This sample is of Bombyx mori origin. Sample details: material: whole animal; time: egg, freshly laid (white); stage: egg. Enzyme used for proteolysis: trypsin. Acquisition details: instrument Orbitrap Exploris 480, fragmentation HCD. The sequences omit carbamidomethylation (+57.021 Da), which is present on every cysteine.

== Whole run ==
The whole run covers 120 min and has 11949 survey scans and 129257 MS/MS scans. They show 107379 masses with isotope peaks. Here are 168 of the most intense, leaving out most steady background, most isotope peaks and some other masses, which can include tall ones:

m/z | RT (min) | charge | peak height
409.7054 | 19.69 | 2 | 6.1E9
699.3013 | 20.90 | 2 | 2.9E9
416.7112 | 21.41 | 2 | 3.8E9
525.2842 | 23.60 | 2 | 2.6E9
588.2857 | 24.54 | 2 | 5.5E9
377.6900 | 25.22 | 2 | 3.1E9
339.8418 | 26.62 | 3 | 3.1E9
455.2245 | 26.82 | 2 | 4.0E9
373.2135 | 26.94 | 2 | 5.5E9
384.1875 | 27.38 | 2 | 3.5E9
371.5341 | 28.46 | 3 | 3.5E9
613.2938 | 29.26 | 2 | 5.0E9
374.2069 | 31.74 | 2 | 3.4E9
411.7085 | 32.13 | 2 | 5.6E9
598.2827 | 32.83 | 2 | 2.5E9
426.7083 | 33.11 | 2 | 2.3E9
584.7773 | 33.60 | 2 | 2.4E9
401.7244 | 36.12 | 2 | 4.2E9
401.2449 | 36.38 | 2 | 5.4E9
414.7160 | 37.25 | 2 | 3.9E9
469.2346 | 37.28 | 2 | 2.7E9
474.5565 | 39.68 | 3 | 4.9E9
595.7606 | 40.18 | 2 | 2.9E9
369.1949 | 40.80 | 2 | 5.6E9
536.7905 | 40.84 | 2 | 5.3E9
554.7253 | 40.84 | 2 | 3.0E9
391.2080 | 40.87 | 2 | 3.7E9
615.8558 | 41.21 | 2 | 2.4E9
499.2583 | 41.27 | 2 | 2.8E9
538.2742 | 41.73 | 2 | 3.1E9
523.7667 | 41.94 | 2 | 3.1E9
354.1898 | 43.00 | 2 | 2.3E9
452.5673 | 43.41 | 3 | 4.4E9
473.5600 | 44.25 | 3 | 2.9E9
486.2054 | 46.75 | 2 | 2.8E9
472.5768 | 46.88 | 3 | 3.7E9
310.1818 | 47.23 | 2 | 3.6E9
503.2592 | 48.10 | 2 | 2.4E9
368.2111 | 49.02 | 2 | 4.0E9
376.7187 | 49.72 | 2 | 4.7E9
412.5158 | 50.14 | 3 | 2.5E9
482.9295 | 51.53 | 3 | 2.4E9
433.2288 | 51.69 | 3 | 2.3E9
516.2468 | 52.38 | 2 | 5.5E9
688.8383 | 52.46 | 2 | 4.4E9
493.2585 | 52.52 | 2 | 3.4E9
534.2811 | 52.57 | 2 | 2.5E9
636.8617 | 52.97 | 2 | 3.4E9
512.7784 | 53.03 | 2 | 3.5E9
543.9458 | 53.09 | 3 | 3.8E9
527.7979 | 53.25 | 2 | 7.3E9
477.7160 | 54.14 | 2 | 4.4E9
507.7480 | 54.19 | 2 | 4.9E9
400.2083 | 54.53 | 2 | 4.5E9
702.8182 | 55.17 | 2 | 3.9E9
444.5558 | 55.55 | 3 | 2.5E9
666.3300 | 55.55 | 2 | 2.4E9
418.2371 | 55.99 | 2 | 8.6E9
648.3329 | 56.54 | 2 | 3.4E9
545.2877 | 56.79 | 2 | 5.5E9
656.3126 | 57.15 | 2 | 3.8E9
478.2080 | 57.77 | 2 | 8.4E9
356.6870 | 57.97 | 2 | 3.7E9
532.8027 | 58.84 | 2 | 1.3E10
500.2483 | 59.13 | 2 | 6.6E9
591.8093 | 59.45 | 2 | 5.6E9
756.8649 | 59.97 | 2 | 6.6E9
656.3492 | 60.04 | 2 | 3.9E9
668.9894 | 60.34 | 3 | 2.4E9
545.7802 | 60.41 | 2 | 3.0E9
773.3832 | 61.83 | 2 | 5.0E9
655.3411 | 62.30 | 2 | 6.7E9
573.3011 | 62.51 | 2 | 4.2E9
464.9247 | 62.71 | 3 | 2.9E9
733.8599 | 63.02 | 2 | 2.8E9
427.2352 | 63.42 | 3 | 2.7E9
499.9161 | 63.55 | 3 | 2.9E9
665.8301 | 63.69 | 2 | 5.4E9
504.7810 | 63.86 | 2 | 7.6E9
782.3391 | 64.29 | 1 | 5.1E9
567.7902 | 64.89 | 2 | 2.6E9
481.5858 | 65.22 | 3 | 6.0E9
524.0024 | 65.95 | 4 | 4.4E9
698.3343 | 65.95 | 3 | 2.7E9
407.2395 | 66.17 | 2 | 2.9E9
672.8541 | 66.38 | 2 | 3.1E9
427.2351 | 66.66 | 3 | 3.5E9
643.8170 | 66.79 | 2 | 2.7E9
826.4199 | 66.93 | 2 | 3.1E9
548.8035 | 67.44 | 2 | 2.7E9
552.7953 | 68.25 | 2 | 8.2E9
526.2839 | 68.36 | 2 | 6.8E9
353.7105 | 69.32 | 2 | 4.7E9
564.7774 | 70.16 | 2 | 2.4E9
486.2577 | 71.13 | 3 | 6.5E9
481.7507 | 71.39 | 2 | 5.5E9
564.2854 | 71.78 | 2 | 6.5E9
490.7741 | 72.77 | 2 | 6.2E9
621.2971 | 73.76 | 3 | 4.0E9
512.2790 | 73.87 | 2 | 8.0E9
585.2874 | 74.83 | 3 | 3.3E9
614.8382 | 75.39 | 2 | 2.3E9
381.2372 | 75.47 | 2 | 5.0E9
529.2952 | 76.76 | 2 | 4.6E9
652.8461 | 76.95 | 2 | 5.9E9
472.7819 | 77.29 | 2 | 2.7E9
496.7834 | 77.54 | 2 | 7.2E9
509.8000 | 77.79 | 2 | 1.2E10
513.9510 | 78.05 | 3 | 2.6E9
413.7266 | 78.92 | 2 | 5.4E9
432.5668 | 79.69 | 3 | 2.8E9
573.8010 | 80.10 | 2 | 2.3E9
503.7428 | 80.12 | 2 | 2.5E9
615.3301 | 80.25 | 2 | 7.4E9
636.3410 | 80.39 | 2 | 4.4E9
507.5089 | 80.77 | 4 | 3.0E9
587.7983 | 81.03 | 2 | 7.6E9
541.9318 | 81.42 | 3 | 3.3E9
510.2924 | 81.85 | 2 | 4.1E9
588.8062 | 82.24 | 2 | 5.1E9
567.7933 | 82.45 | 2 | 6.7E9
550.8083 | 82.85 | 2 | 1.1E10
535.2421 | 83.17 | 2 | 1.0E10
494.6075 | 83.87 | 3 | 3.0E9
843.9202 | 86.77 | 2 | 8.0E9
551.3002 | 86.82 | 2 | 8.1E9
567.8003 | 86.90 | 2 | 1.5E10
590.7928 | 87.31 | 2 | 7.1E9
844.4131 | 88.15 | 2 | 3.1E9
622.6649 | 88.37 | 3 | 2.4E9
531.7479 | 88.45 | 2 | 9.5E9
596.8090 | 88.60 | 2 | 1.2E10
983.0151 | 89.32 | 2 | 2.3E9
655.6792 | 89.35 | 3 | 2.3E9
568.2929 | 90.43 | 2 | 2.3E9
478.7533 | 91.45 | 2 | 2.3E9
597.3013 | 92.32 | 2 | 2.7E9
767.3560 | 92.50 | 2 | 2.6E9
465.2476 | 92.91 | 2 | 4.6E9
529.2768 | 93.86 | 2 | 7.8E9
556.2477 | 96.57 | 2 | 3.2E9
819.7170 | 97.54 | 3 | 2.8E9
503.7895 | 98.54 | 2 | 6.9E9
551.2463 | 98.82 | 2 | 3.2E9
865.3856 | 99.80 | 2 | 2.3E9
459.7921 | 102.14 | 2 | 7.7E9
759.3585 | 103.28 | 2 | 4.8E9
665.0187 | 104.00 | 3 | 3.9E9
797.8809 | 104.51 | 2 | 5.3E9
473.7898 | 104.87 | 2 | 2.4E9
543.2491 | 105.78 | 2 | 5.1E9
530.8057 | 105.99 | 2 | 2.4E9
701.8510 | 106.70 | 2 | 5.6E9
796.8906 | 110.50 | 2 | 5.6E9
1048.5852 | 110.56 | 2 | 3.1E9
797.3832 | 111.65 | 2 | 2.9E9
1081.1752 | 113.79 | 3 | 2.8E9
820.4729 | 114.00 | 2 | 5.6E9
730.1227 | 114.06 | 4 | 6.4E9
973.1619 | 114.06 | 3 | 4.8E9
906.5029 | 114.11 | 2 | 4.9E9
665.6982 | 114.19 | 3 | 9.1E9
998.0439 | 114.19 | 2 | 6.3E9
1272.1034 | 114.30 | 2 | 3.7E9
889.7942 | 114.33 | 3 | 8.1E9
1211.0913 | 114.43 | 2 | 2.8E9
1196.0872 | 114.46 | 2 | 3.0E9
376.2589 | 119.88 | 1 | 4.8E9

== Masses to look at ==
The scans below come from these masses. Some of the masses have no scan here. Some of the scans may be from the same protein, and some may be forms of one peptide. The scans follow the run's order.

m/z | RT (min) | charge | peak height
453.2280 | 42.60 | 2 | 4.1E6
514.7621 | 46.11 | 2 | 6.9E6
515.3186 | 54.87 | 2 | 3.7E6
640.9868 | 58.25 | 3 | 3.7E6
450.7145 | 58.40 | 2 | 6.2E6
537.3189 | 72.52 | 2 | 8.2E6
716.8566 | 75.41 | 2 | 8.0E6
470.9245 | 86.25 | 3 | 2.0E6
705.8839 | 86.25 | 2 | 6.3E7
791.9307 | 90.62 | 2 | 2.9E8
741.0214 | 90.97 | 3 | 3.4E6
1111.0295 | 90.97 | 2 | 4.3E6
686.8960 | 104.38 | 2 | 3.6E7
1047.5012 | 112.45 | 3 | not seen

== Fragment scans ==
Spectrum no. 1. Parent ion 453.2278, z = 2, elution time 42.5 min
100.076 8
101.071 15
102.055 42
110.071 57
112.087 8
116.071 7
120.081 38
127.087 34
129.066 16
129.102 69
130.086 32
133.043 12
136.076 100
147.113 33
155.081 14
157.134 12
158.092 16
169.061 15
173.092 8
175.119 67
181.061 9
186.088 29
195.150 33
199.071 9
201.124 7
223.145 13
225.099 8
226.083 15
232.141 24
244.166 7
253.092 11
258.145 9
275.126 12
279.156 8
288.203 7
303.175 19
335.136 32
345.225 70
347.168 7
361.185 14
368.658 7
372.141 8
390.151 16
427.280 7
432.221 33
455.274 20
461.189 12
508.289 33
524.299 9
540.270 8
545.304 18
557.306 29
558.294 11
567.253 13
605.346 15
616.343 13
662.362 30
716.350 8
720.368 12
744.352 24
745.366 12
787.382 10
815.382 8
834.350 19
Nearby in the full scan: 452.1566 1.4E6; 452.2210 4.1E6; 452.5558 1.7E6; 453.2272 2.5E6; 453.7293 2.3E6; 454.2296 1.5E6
Ranking: {"ENGPYGLR": 0.99}
Protein: Mitochondrial aldehyde dehydrogenase (733015, Q1HPM7)
Explained peaks:
a1	102.055
imm(R-NH3)	112.087
imm(Y)	136.076
y1-NH3	158.092
y1	175.119
b2-H2O	226.083
y2	288.203
y5^2+	303.175
y3	345.225
y4	508.289
y5	605.346
y6	662.362

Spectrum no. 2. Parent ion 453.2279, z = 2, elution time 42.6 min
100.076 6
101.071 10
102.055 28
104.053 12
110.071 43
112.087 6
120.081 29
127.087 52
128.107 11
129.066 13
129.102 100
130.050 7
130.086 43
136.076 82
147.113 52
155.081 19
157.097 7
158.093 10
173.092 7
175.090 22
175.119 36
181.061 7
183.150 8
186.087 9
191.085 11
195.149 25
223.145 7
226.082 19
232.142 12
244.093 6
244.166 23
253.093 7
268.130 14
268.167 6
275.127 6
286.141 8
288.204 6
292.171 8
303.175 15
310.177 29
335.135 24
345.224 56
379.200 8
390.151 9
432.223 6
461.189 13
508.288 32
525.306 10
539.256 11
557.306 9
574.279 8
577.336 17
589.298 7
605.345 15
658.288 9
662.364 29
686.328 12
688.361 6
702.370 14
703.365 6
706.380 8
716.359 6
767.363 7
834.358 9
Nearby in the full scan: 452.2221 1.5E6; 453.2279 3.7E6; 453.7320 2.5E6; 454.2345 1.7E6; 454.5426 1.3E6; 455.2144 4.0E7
The same precursor as scan 1 and at about the same time. Recurring here: that scan's y1, y2, y3, y4, y5, y5^2+ and y6.
Ranking: {"ENGPYGLR": 0.99}
Protein: Mitochondrial aldehyde dehydrogenase (733015, Q1HPM7)
Explained peaks:
a1	102.055
imm(R-NH3)	112.087
imm(Y)	136.076
y1-NH3	158.093
y1	175.119
b2-H2O	226.082
b2	244.093
y2	288.204
y5^2+	303.175
y3	345.224
y4	508.288
y5	605.345
y6	662.364

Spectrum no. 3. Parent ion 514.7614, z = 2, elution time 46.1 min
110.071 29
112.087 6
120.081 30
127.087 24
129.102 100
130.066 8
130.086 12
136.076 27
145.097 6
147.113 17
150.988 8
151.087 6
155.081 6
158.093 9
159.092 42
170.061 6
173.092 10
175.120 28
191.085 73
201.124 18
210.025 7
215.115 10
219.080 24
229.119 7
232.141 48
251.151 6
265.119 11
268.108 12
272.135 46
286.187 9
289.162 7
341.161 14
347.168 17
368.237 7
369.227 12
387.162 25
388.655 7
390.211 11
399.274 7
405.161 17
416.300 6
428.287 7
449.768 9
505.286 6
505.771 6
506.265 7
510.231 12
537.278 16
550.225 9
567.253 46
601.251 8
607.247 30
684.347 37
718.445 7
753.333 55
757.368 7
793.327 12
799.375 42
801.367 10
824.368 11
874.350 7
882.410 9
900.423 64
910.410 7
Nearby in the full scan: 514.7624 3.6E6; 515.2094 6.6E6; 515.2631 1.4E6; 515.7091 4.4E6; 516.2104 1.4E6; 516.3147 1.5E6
Ranking: {"KTDFFTGGR": 0.99}
Protein: Nuclear migration protein nudC (692957, Q2F5N8)
Explained peaks:
imm(R-NH3)	112.087
imm(F)	120.081
y1-NH3	158.093
y1	175.120
y2-NH3	215.115
y2	232.141
y3-NH3	272.135
y3	289.162
y4	390.211
y5	537.278
y6	684.347
y7	799.375
y8-H2O	882.410
y8	900.423

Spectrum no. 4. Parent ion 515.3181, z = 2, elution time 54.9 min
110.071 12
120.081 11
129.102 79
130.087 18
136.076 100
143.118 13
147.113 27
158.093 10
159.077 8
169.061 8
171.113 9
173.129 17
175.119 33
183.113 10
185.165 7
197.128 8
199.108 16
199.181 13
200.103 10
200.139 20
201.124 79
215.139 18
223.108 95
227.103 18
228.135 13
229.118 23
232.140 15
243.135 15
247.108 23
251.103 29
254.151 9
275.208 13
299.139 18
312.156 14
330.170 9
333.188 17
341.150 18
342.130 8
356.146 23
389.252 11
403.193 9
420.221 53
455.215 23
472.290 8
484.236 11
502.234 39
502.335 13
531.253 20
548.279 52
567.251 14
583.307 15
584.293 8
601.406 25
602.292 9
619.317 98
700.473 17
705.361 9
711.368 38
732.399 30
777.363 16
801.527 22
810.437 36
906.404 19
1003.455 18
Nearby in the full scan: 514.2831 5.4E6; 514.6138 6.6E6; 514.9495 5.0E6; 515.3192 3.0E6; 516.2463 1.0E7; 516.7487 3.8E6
Ranking: {"DLTVVINKK": 0.99}
Protein: Nuclear migration protein nudC (692957, Q2F5N8)
Explained peaks:
y1-H2O	129.102
y1-NH3	130.087
y1	147.113
a2	201.124
b2	229.118
y2	275.208
b3-H2O	312.156
b3	330.170
y3	389.252
y4	502.335
y5	601.406
y6	700.473
y7	801.527

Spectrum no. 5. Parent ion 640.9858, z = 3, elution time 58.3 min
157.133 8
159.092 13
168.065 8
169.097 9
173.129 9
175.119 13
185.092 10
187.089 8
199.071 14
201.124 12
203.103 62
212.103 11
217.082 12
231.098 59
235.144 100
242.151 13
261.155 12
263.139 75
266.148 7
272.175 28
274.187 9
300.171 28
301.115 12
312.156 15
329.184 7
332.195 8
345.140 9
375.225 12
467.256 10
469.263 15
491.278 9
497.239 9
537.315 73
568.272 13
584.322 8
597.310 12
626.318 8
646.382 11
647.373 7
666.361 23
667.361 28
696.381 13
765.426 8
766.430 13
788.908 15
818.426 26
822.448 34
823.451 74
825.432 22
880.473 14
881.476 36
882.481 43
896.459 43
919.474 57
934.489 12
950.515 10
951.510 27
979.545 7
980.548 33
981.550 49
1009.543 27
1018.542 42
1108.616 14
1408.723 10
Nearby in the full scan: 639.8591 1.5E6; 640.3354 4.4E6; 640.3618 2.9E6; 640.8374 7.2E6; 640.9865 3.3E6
Ranking: {"TENPAN(+0.98)GQVIAEVQHANK": 0.95}
Protein: Mitochondrial aldehyde dehydrogenase (733015, Q1HPM7)
Explained peaks:
a2	203.103
b2	231.098
y2	261.155
int N(+0.98)GQ	301.115
y3	332.195
b3	345.140
int PAN(+0.98)GQV	568.272
y5	597.310
y6	696.381
y15^2+	788.908
y7	825.432
y8	896.459
y9	1009.543
y10	1108.616
y13	1408.723

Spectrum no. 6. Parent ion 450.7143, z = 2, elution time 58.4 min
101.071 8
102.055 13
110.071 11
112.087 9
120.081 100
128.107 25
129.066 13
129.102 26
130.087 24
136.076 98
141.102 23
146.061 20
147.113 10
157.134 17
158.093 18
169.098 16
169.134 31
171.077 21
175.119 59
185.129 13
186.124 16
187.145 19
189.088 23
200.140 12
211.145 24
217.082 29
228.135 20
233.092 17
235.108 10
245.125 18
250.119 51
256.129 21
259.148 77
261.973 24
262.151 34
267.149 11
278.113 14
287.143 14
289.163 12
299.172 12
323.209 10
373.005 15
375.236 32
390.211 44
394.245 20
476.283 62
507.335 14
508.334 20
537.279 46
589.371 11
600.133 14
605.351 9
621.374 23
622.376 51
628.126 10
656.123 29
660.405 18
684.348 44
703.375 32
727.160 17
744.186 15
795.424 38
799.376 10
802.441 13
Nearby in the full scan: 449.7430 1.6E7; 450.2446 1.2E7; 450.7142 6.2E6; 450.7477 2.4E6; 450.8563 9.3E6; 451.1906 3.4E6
Relative to scan 3, this peptide measures about 128.09 Da lighter. Shared peaks include scan 3's y1, y3, y4, y5, y6 and y7.
Ranking: {"TDFFTGGR": 0.99}
Protein: Nuclear migration protein nudC (692957, Q2F5N8)
Explained peaks:
imm(R-NH3)	112.087
imm(F)	120.081
y1-NH3	158.093
y1	175.119
a2	189.088
b2	217.082
y3	289.163
y4	390.211
y5	537.279
y6	684.348
y7	799.376

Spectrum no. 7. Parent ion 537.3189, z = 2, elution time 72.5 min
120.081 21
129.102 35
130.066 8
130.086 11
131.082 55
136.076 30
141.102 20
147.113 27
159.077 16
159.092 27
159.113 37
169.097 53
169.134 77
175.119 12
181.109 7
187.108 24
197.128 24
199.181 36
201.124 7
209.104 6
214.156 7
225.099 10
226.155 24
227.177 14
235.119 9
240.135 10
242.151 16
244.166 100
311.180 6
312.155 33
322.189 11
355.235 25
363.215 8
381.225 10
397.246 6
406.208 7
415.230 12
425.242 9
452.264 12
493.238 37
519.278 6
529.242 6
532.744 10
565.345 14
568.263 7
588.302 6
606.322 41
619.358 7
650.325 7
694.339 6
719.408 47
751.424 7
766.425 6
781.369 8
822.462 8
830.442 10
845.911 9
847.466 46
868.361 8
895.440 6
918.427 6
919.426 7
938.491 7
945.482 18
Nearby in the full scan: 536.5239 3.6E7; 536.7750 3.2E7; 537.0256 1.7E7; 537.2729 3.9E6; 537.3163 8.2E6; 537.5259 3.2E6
Ranking: {"ILQLISSGSR": 0.99}
Protein: Mitochondrial aldehyde dehydrogenase (733015, Q1HPM7)
Explained peaks:
y1	175.119
a2	199.181
b2	227.177
b3	355.235
y4	406.208
y8-H2O^2+	415.230
y5	493.238
y6	606.322
y7	719.408
y8-NH3	830.442
y8	847.466

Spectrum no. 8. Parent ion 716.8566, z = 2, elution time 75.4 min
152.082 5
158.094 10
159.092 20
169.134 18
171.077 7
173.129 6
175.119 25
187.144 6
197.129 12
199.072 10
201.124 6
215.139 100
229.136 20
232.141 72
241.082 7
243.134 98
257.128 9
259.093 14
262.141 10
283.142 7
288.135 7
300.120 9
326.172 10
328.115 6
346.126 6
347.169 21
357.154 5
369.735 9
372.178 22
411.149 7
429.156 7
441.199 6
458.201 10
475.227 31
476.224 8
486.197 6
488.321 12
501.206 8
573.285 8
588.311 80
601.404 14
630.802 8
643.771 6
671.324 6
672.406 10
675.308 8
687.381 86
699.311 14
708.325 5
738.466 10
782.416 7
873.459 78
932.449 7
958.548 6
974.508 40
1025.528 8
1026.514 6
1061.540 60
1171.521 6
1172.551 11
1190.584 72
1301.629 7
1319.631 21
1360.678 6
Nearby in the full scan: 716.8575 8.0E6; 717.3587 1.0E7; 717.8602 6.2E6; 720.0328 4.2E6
Ranking: {"IEESTWVLQDGR": 0.99}
Protein: Nuclear migration protein nudC (692957, Q2F5N8)
Explained peaks:
y1-NH3	158.094
imm(W)	159.092
y1	175.119
a2	215.139
y2	232.141
int EE-H2O	241.082
b2	243.134
int EE	259.093
int TW	288.135
int EES-H2O	328.115
int EES	346.126
y3	347.169
b3	372.178
b4-H2O	441.199
y4-NH3	458.201
y4	475.227
y5	588.311
y6	687.381
y7	873.459
y8	974.508
y9	1061.540
y10	1190.584
y11	1319.631

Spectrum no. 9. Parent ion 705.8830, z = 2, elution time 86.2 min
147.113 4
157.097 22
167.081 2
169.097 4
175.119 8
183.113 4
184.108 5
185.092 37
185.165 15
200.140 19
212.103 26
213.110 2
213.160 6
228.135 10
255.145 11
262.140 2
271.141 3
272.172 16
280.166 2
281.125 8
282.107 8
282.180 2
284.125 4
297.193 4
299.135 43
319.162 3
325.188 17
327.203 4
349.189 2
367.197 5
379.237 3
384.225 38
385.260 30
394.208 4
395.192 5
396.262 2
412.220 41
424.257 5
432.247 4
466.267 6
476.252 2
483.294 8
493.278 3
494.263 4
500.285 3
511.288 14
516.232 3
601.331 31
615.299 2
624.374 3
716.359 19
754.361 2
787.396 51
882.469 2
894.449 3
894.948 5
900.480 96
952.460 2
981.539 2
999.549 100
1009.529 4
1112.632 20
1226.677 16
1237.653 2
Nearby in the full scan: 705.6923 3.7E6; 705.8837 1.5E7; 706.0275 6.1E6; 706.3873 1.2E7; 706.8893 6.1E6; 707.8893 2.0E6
Ranking: {"SPNIVLADTDLPR": 0.99}
Protein: Mitochondrial aldehyde dehydrogenase (733015, Q1HPM7)
Explained peaks:
a2	157.097
b2-H2O	167.081
y1	175.119
int PN-CO	184.108
b2	185.092
int IV-CO	185.165
int NI-CO	200.140
int PN	212.103
int IV	213.160
int NI	228.135
y2-NH3	255.145
a3	271.141
y2	272.172
b3-H2O	281.125
b3-NH3	282.107
b3	299.135
int PNI	325.188
int NIV	327.203
a4	384.225
y3	385.260
b4-NH3	395.192
b4	412.220
int PNIV	424.257
a5	483.294
b5-H2O	493.278
b5-NH3	494.263
y4	500.285
b5	511.288
y5	601.331
b6	624.374
y6	716.359
y7	787.396
y8-H2O	882.469
y8	900.480
y9-H2O	981.539
y9	999.549
y10	1112.632
y11	1226.677

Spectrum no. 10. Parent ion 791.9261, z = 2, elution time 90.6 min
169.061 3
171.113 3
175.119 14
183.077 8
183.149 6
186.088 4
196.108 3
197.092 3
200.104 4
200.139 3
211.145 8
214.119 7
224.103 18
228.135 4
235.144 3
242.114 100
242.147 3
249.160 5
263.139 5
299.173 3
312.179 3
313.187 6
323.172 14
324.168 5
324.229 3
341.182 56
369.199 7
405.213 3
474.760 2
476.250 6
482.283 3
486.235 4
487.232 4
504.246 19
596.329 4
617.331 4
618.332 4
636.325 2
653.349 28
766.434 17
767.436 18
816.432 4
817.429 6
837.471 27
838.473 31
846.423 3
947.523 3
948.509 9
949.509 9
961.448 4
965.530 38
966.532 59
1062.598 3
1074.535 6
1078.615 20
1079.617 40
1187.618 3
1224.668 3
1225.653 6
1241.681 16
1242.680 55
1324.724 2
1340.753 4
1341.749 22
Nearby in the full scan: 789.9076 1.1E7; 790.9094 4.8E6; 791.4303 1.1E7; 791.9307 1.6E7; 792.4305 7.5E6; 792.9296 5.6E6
Ranking: {"GQPLIIDGELDADVK": 0.90}
Protein: Nuclear migration protein nudC (692957, Q2F5N8)
Explained peaks:
b2-NH3	169.061
b2	186.088
y8	846.423
y9	961.448
y10	1074.535
y11	1187.618

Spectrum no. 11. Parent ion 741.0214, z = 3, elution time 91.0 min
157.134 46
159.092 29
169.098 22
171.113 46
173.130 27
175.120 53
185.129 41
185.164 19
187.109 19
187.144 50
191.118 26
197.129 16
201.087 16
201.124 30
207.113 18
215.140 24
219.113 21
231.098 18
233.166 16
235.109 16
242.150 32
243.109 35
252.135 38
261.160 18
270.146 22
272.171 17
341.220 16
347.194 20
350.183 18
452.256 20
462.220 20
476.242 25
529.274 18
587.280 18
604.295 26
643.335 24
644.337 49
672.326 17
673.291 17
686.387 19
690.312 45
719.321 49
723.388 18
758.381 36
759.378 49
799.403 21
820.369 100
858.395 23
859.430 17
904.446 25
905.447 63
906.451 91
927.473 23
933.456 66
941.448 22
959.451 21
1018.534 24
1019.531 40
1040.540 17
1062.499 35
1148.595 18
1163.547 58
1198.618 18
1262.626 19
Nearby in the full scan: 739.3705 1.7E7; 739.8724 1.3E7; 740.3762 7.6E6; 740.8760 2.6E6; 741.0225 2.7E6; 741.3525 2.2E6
Ranking: {"LANDFEPATVTELTDQEAEK": 0.99}
Protein: Nuclear migration protein nudC (692957, Q2F5N8)
Explained peaks:
a2	157.134
b2	185.129
int PAT-H2O	252.135
int PAT	270.146
y3	347.194
y4	476.242
y5	604.295
b6-NH3	673.291
b6	690.312
y6	719.321
y7	820.369
b8	858.395
y16^2+	904.446
y8	933.456
b9-H2O	941.448
b9	959.451
y9	1062.499
y10	1163.547
y11	1262.626

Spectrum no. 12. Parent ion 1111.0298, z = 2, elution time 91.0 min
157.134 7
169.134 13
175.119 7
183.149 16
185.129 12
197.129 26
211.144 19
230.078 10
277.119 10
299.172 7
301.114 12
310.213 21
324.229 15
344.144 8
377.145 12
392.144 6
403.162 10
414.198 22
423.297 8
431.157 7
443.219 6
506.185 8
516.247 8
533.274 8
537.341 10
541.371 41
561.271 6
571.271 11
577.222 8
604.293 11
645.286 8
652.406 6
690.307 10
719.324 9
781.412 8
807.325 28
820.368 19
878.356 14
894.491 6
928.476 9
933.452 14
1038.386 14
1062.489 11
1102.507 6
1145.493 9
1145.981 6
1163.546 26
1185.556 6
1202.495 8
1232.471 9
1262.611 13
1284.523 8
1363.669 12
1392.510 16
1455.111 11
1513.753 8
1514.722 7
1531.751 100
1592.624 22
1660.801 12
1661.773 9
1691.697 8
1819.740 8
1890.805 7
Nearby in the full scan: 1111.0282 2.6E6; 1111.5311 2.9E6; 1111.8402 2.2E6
Same neutral mass as scan 11, at another charge and at about the same time. The peaks in common include scan 11's b6, y5, y6, y7, y8, y9, y10 and y11.
Ranking: {"LANDFEPATVTELTDQEAEK": 0.99}
Protein: Nuclear migration protein nudC (692957, Q2F5N8)
Explained peaks:
a2	157.134
b2	185.129
b3	299.172
int AND	301.114
int NDF	377.145
int DFE	392.144
b4	414.198
int NDFE	506.185
a5	533.274
b5	561.271
y5	604.293
b6	690.307
y6	719.324
y7	820.368
y8	933.452
y9	1062.489
p-NH3^2+	1102.507
y10	1163.546
y11	1262.611
y12	1363.669
y14-H2O	1513.753
y14-NH3	1514.722
y14	1531.751
y15	1660.801

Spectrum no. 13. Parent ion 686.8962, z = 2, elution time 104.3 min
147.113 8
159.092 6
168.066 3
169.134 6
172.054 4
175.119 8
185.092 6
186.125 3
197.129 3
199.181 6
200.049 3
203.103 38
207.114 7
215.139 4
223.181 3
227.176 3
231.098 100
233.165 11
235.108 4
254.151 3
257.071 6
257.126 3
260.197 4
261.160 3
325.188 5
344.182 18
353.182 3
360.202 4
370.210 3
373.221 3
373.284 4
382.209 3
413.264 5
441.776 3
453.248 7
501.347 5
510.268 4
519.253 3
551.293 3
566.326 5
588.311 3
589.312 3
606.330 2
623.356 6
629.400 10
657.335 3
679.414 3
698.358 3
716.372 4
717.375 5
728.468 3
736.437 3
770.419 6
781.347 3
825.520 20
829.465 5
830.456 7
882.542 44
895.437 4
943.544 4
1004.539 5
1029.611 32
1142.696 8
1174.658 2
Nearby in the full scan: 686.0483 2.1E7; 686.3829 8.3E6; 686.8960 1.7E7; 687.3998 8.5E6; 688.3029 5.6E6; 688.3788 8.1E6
Ranking: {"TEIFGPVQQILK": 0.99}
Protein: Mitochondrial aldehyde dehydrogenase (733015, Q1HPM7)
Explained peaks:
y1	147.113
int PV-CO	169.134
int PV	197.129
int IL-CO	199.181
a2	203.103
int IL	227.176
b2	231.098
int IF-CO	233.165
int GPV	254.151
int QQ	257.126
y2	260.197
int IF	261.160
int PVQ	325.188
b3	344.182
int QQI	370.210
y3	373.284
int GPVQ	382.209
y7^2+	413.264
y8^2+	441.776
int PVQQ	453.248
int PVQQI	566.326
y5	629.400
int PVQQIL	679.414
y6	728.468
y7	825.520
y8	882.542
y9	1029.611
y10	1142.696

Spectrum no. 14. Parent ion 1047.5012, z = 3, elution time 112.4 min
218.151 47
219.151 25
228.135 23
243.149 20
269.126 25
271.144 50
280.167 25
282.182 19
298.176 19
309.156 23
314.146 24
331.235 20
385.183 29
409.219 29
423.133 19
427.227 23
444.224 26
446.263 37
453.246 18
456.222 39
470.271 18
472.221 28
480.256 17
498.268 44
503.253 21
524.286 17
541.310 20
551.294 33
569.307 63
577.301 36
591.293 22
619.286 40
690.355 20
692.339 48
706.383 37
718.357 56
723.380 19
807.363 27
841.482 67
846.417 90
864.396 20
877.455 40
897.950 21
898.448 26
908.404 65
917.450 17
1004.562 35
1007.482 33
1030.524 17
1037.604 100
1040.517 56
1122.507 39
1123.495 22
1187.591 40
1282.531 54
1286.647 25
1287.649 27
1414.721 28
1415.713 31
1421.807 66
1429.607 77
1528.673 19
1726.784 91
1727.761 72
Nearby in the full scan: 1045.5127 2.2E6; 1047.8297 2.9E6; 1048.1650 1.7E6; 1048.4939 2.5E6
Ranking: {"LAAGGGAAPGPGYFVQPTVFCDVTDDMDIAK": 0.90}
Protein: Mitochondrial aldehyde dehydrogenase (733015, Q1HPM7)
Explained peaks:
y2	218.151
int VQ	228.135
int PTV-H2O	280.167
int PTV	298.176
int PGPG	309.156
y3	331.235
b6-H2O	409.219
int FCD	423.133
b6	427.227
y4	446.263
a7	470.271
int PGPGY	472.221
b7-H2O	480.256
b7	498.268
a8	541.310
b8-H2O	551.294
b8	569.307
y5	577.301
int PGPGYF	619.286
y6	692.339
b10	723.380
y7	807.363
b12	877.455
y8	908.404
y9	1007.482
b13	1040.517
y10	1122.507
y19-H2O^2+	1123.495
b14	1187.591
y11	1282.531
b15	1286.647
b15 isotope	1287.649
b16	1414.721
b16 isotope	1415.713
y12	1429.607
y13	1528.673
y15	1726.784

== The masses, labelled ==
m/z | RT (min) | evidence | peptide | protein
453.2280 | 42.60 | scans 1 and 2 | ENGPYGLR | Mitochondrial aldehyde dehydrogenase (Q1HPM7)
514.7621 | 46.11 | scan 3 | KTDFFTGGR | Nuclear migration protein nudC (Q2F5N8)
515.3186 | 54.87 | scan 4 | DLTVVINKK | Nuclear migration protein nudC (Q2F5N8)
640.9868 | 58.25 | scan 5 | TENPAN(+0.98)GQVIAEVQHANK | Mitochondrial aldehyde dehydrogenase (Q1HPM7)
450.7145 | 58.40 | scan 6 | TDFFTGGR | Nuclear migration protein nudC (Q2F5N8)
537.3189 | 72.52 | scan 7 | ILQLISSGSR | Mitochondrial aldehyde dehydrogenase (Q1HPM7)
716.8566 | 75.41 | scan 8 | IEESTWVLQDGR | Nuclear migration protein nudC (Q2F5N8)
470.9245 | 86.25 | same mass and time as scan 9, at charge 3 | SPNIVLADTDLPR | Mitochondrial aldehyde dehydrogenase (Q1HPM7)
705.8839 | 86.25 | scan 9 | SPNIVLADTDLPR | Mitochondrial aldehyde dehydrogenase (Q1HPM7)
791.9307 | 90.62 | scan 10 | GQPLIIDGELDADVK | Nuclear migration protein nudC (Q2F5N8)
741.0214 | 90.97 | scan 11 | LANDFEPATVTELTDQEAEK | Nuclear migration protein nudC (Q2F5N8)
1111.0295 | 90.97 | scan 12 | LANDFEPATVTELTDQEAEK | Nuclear migration protein nudC (Q2F5N8)
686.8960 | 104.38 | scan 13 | TEIFGPVQQILK | Mitochondrial aldehyde dehydrogenase (Q1HPM7)
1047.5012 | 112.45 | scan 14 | LAAGGGAAPGPGYFVQPTVFCDVTDDMDIAK | Mitochondrial aldehyde dehydrogenase (Q1HPM7)

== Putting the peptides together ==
- Scans 1, 2, 5, 7, 9, 13 and 14: 6 peptides of Mitochondrial aldehyde dehydrogenase (733015, Q1HPM7). These scans cover residues 54-71, 286-298, 366-375, 380-422 and 489-496 of its 513 residues.
- Scans 3, 4, 6, 8, 10, 11 and 12: 6 peptides of Nuclear migration protein nudC (692957, Q2F5N8). These scans cover residues 37-45, 94-113, 192-200 and 208-234 of its 326 residues.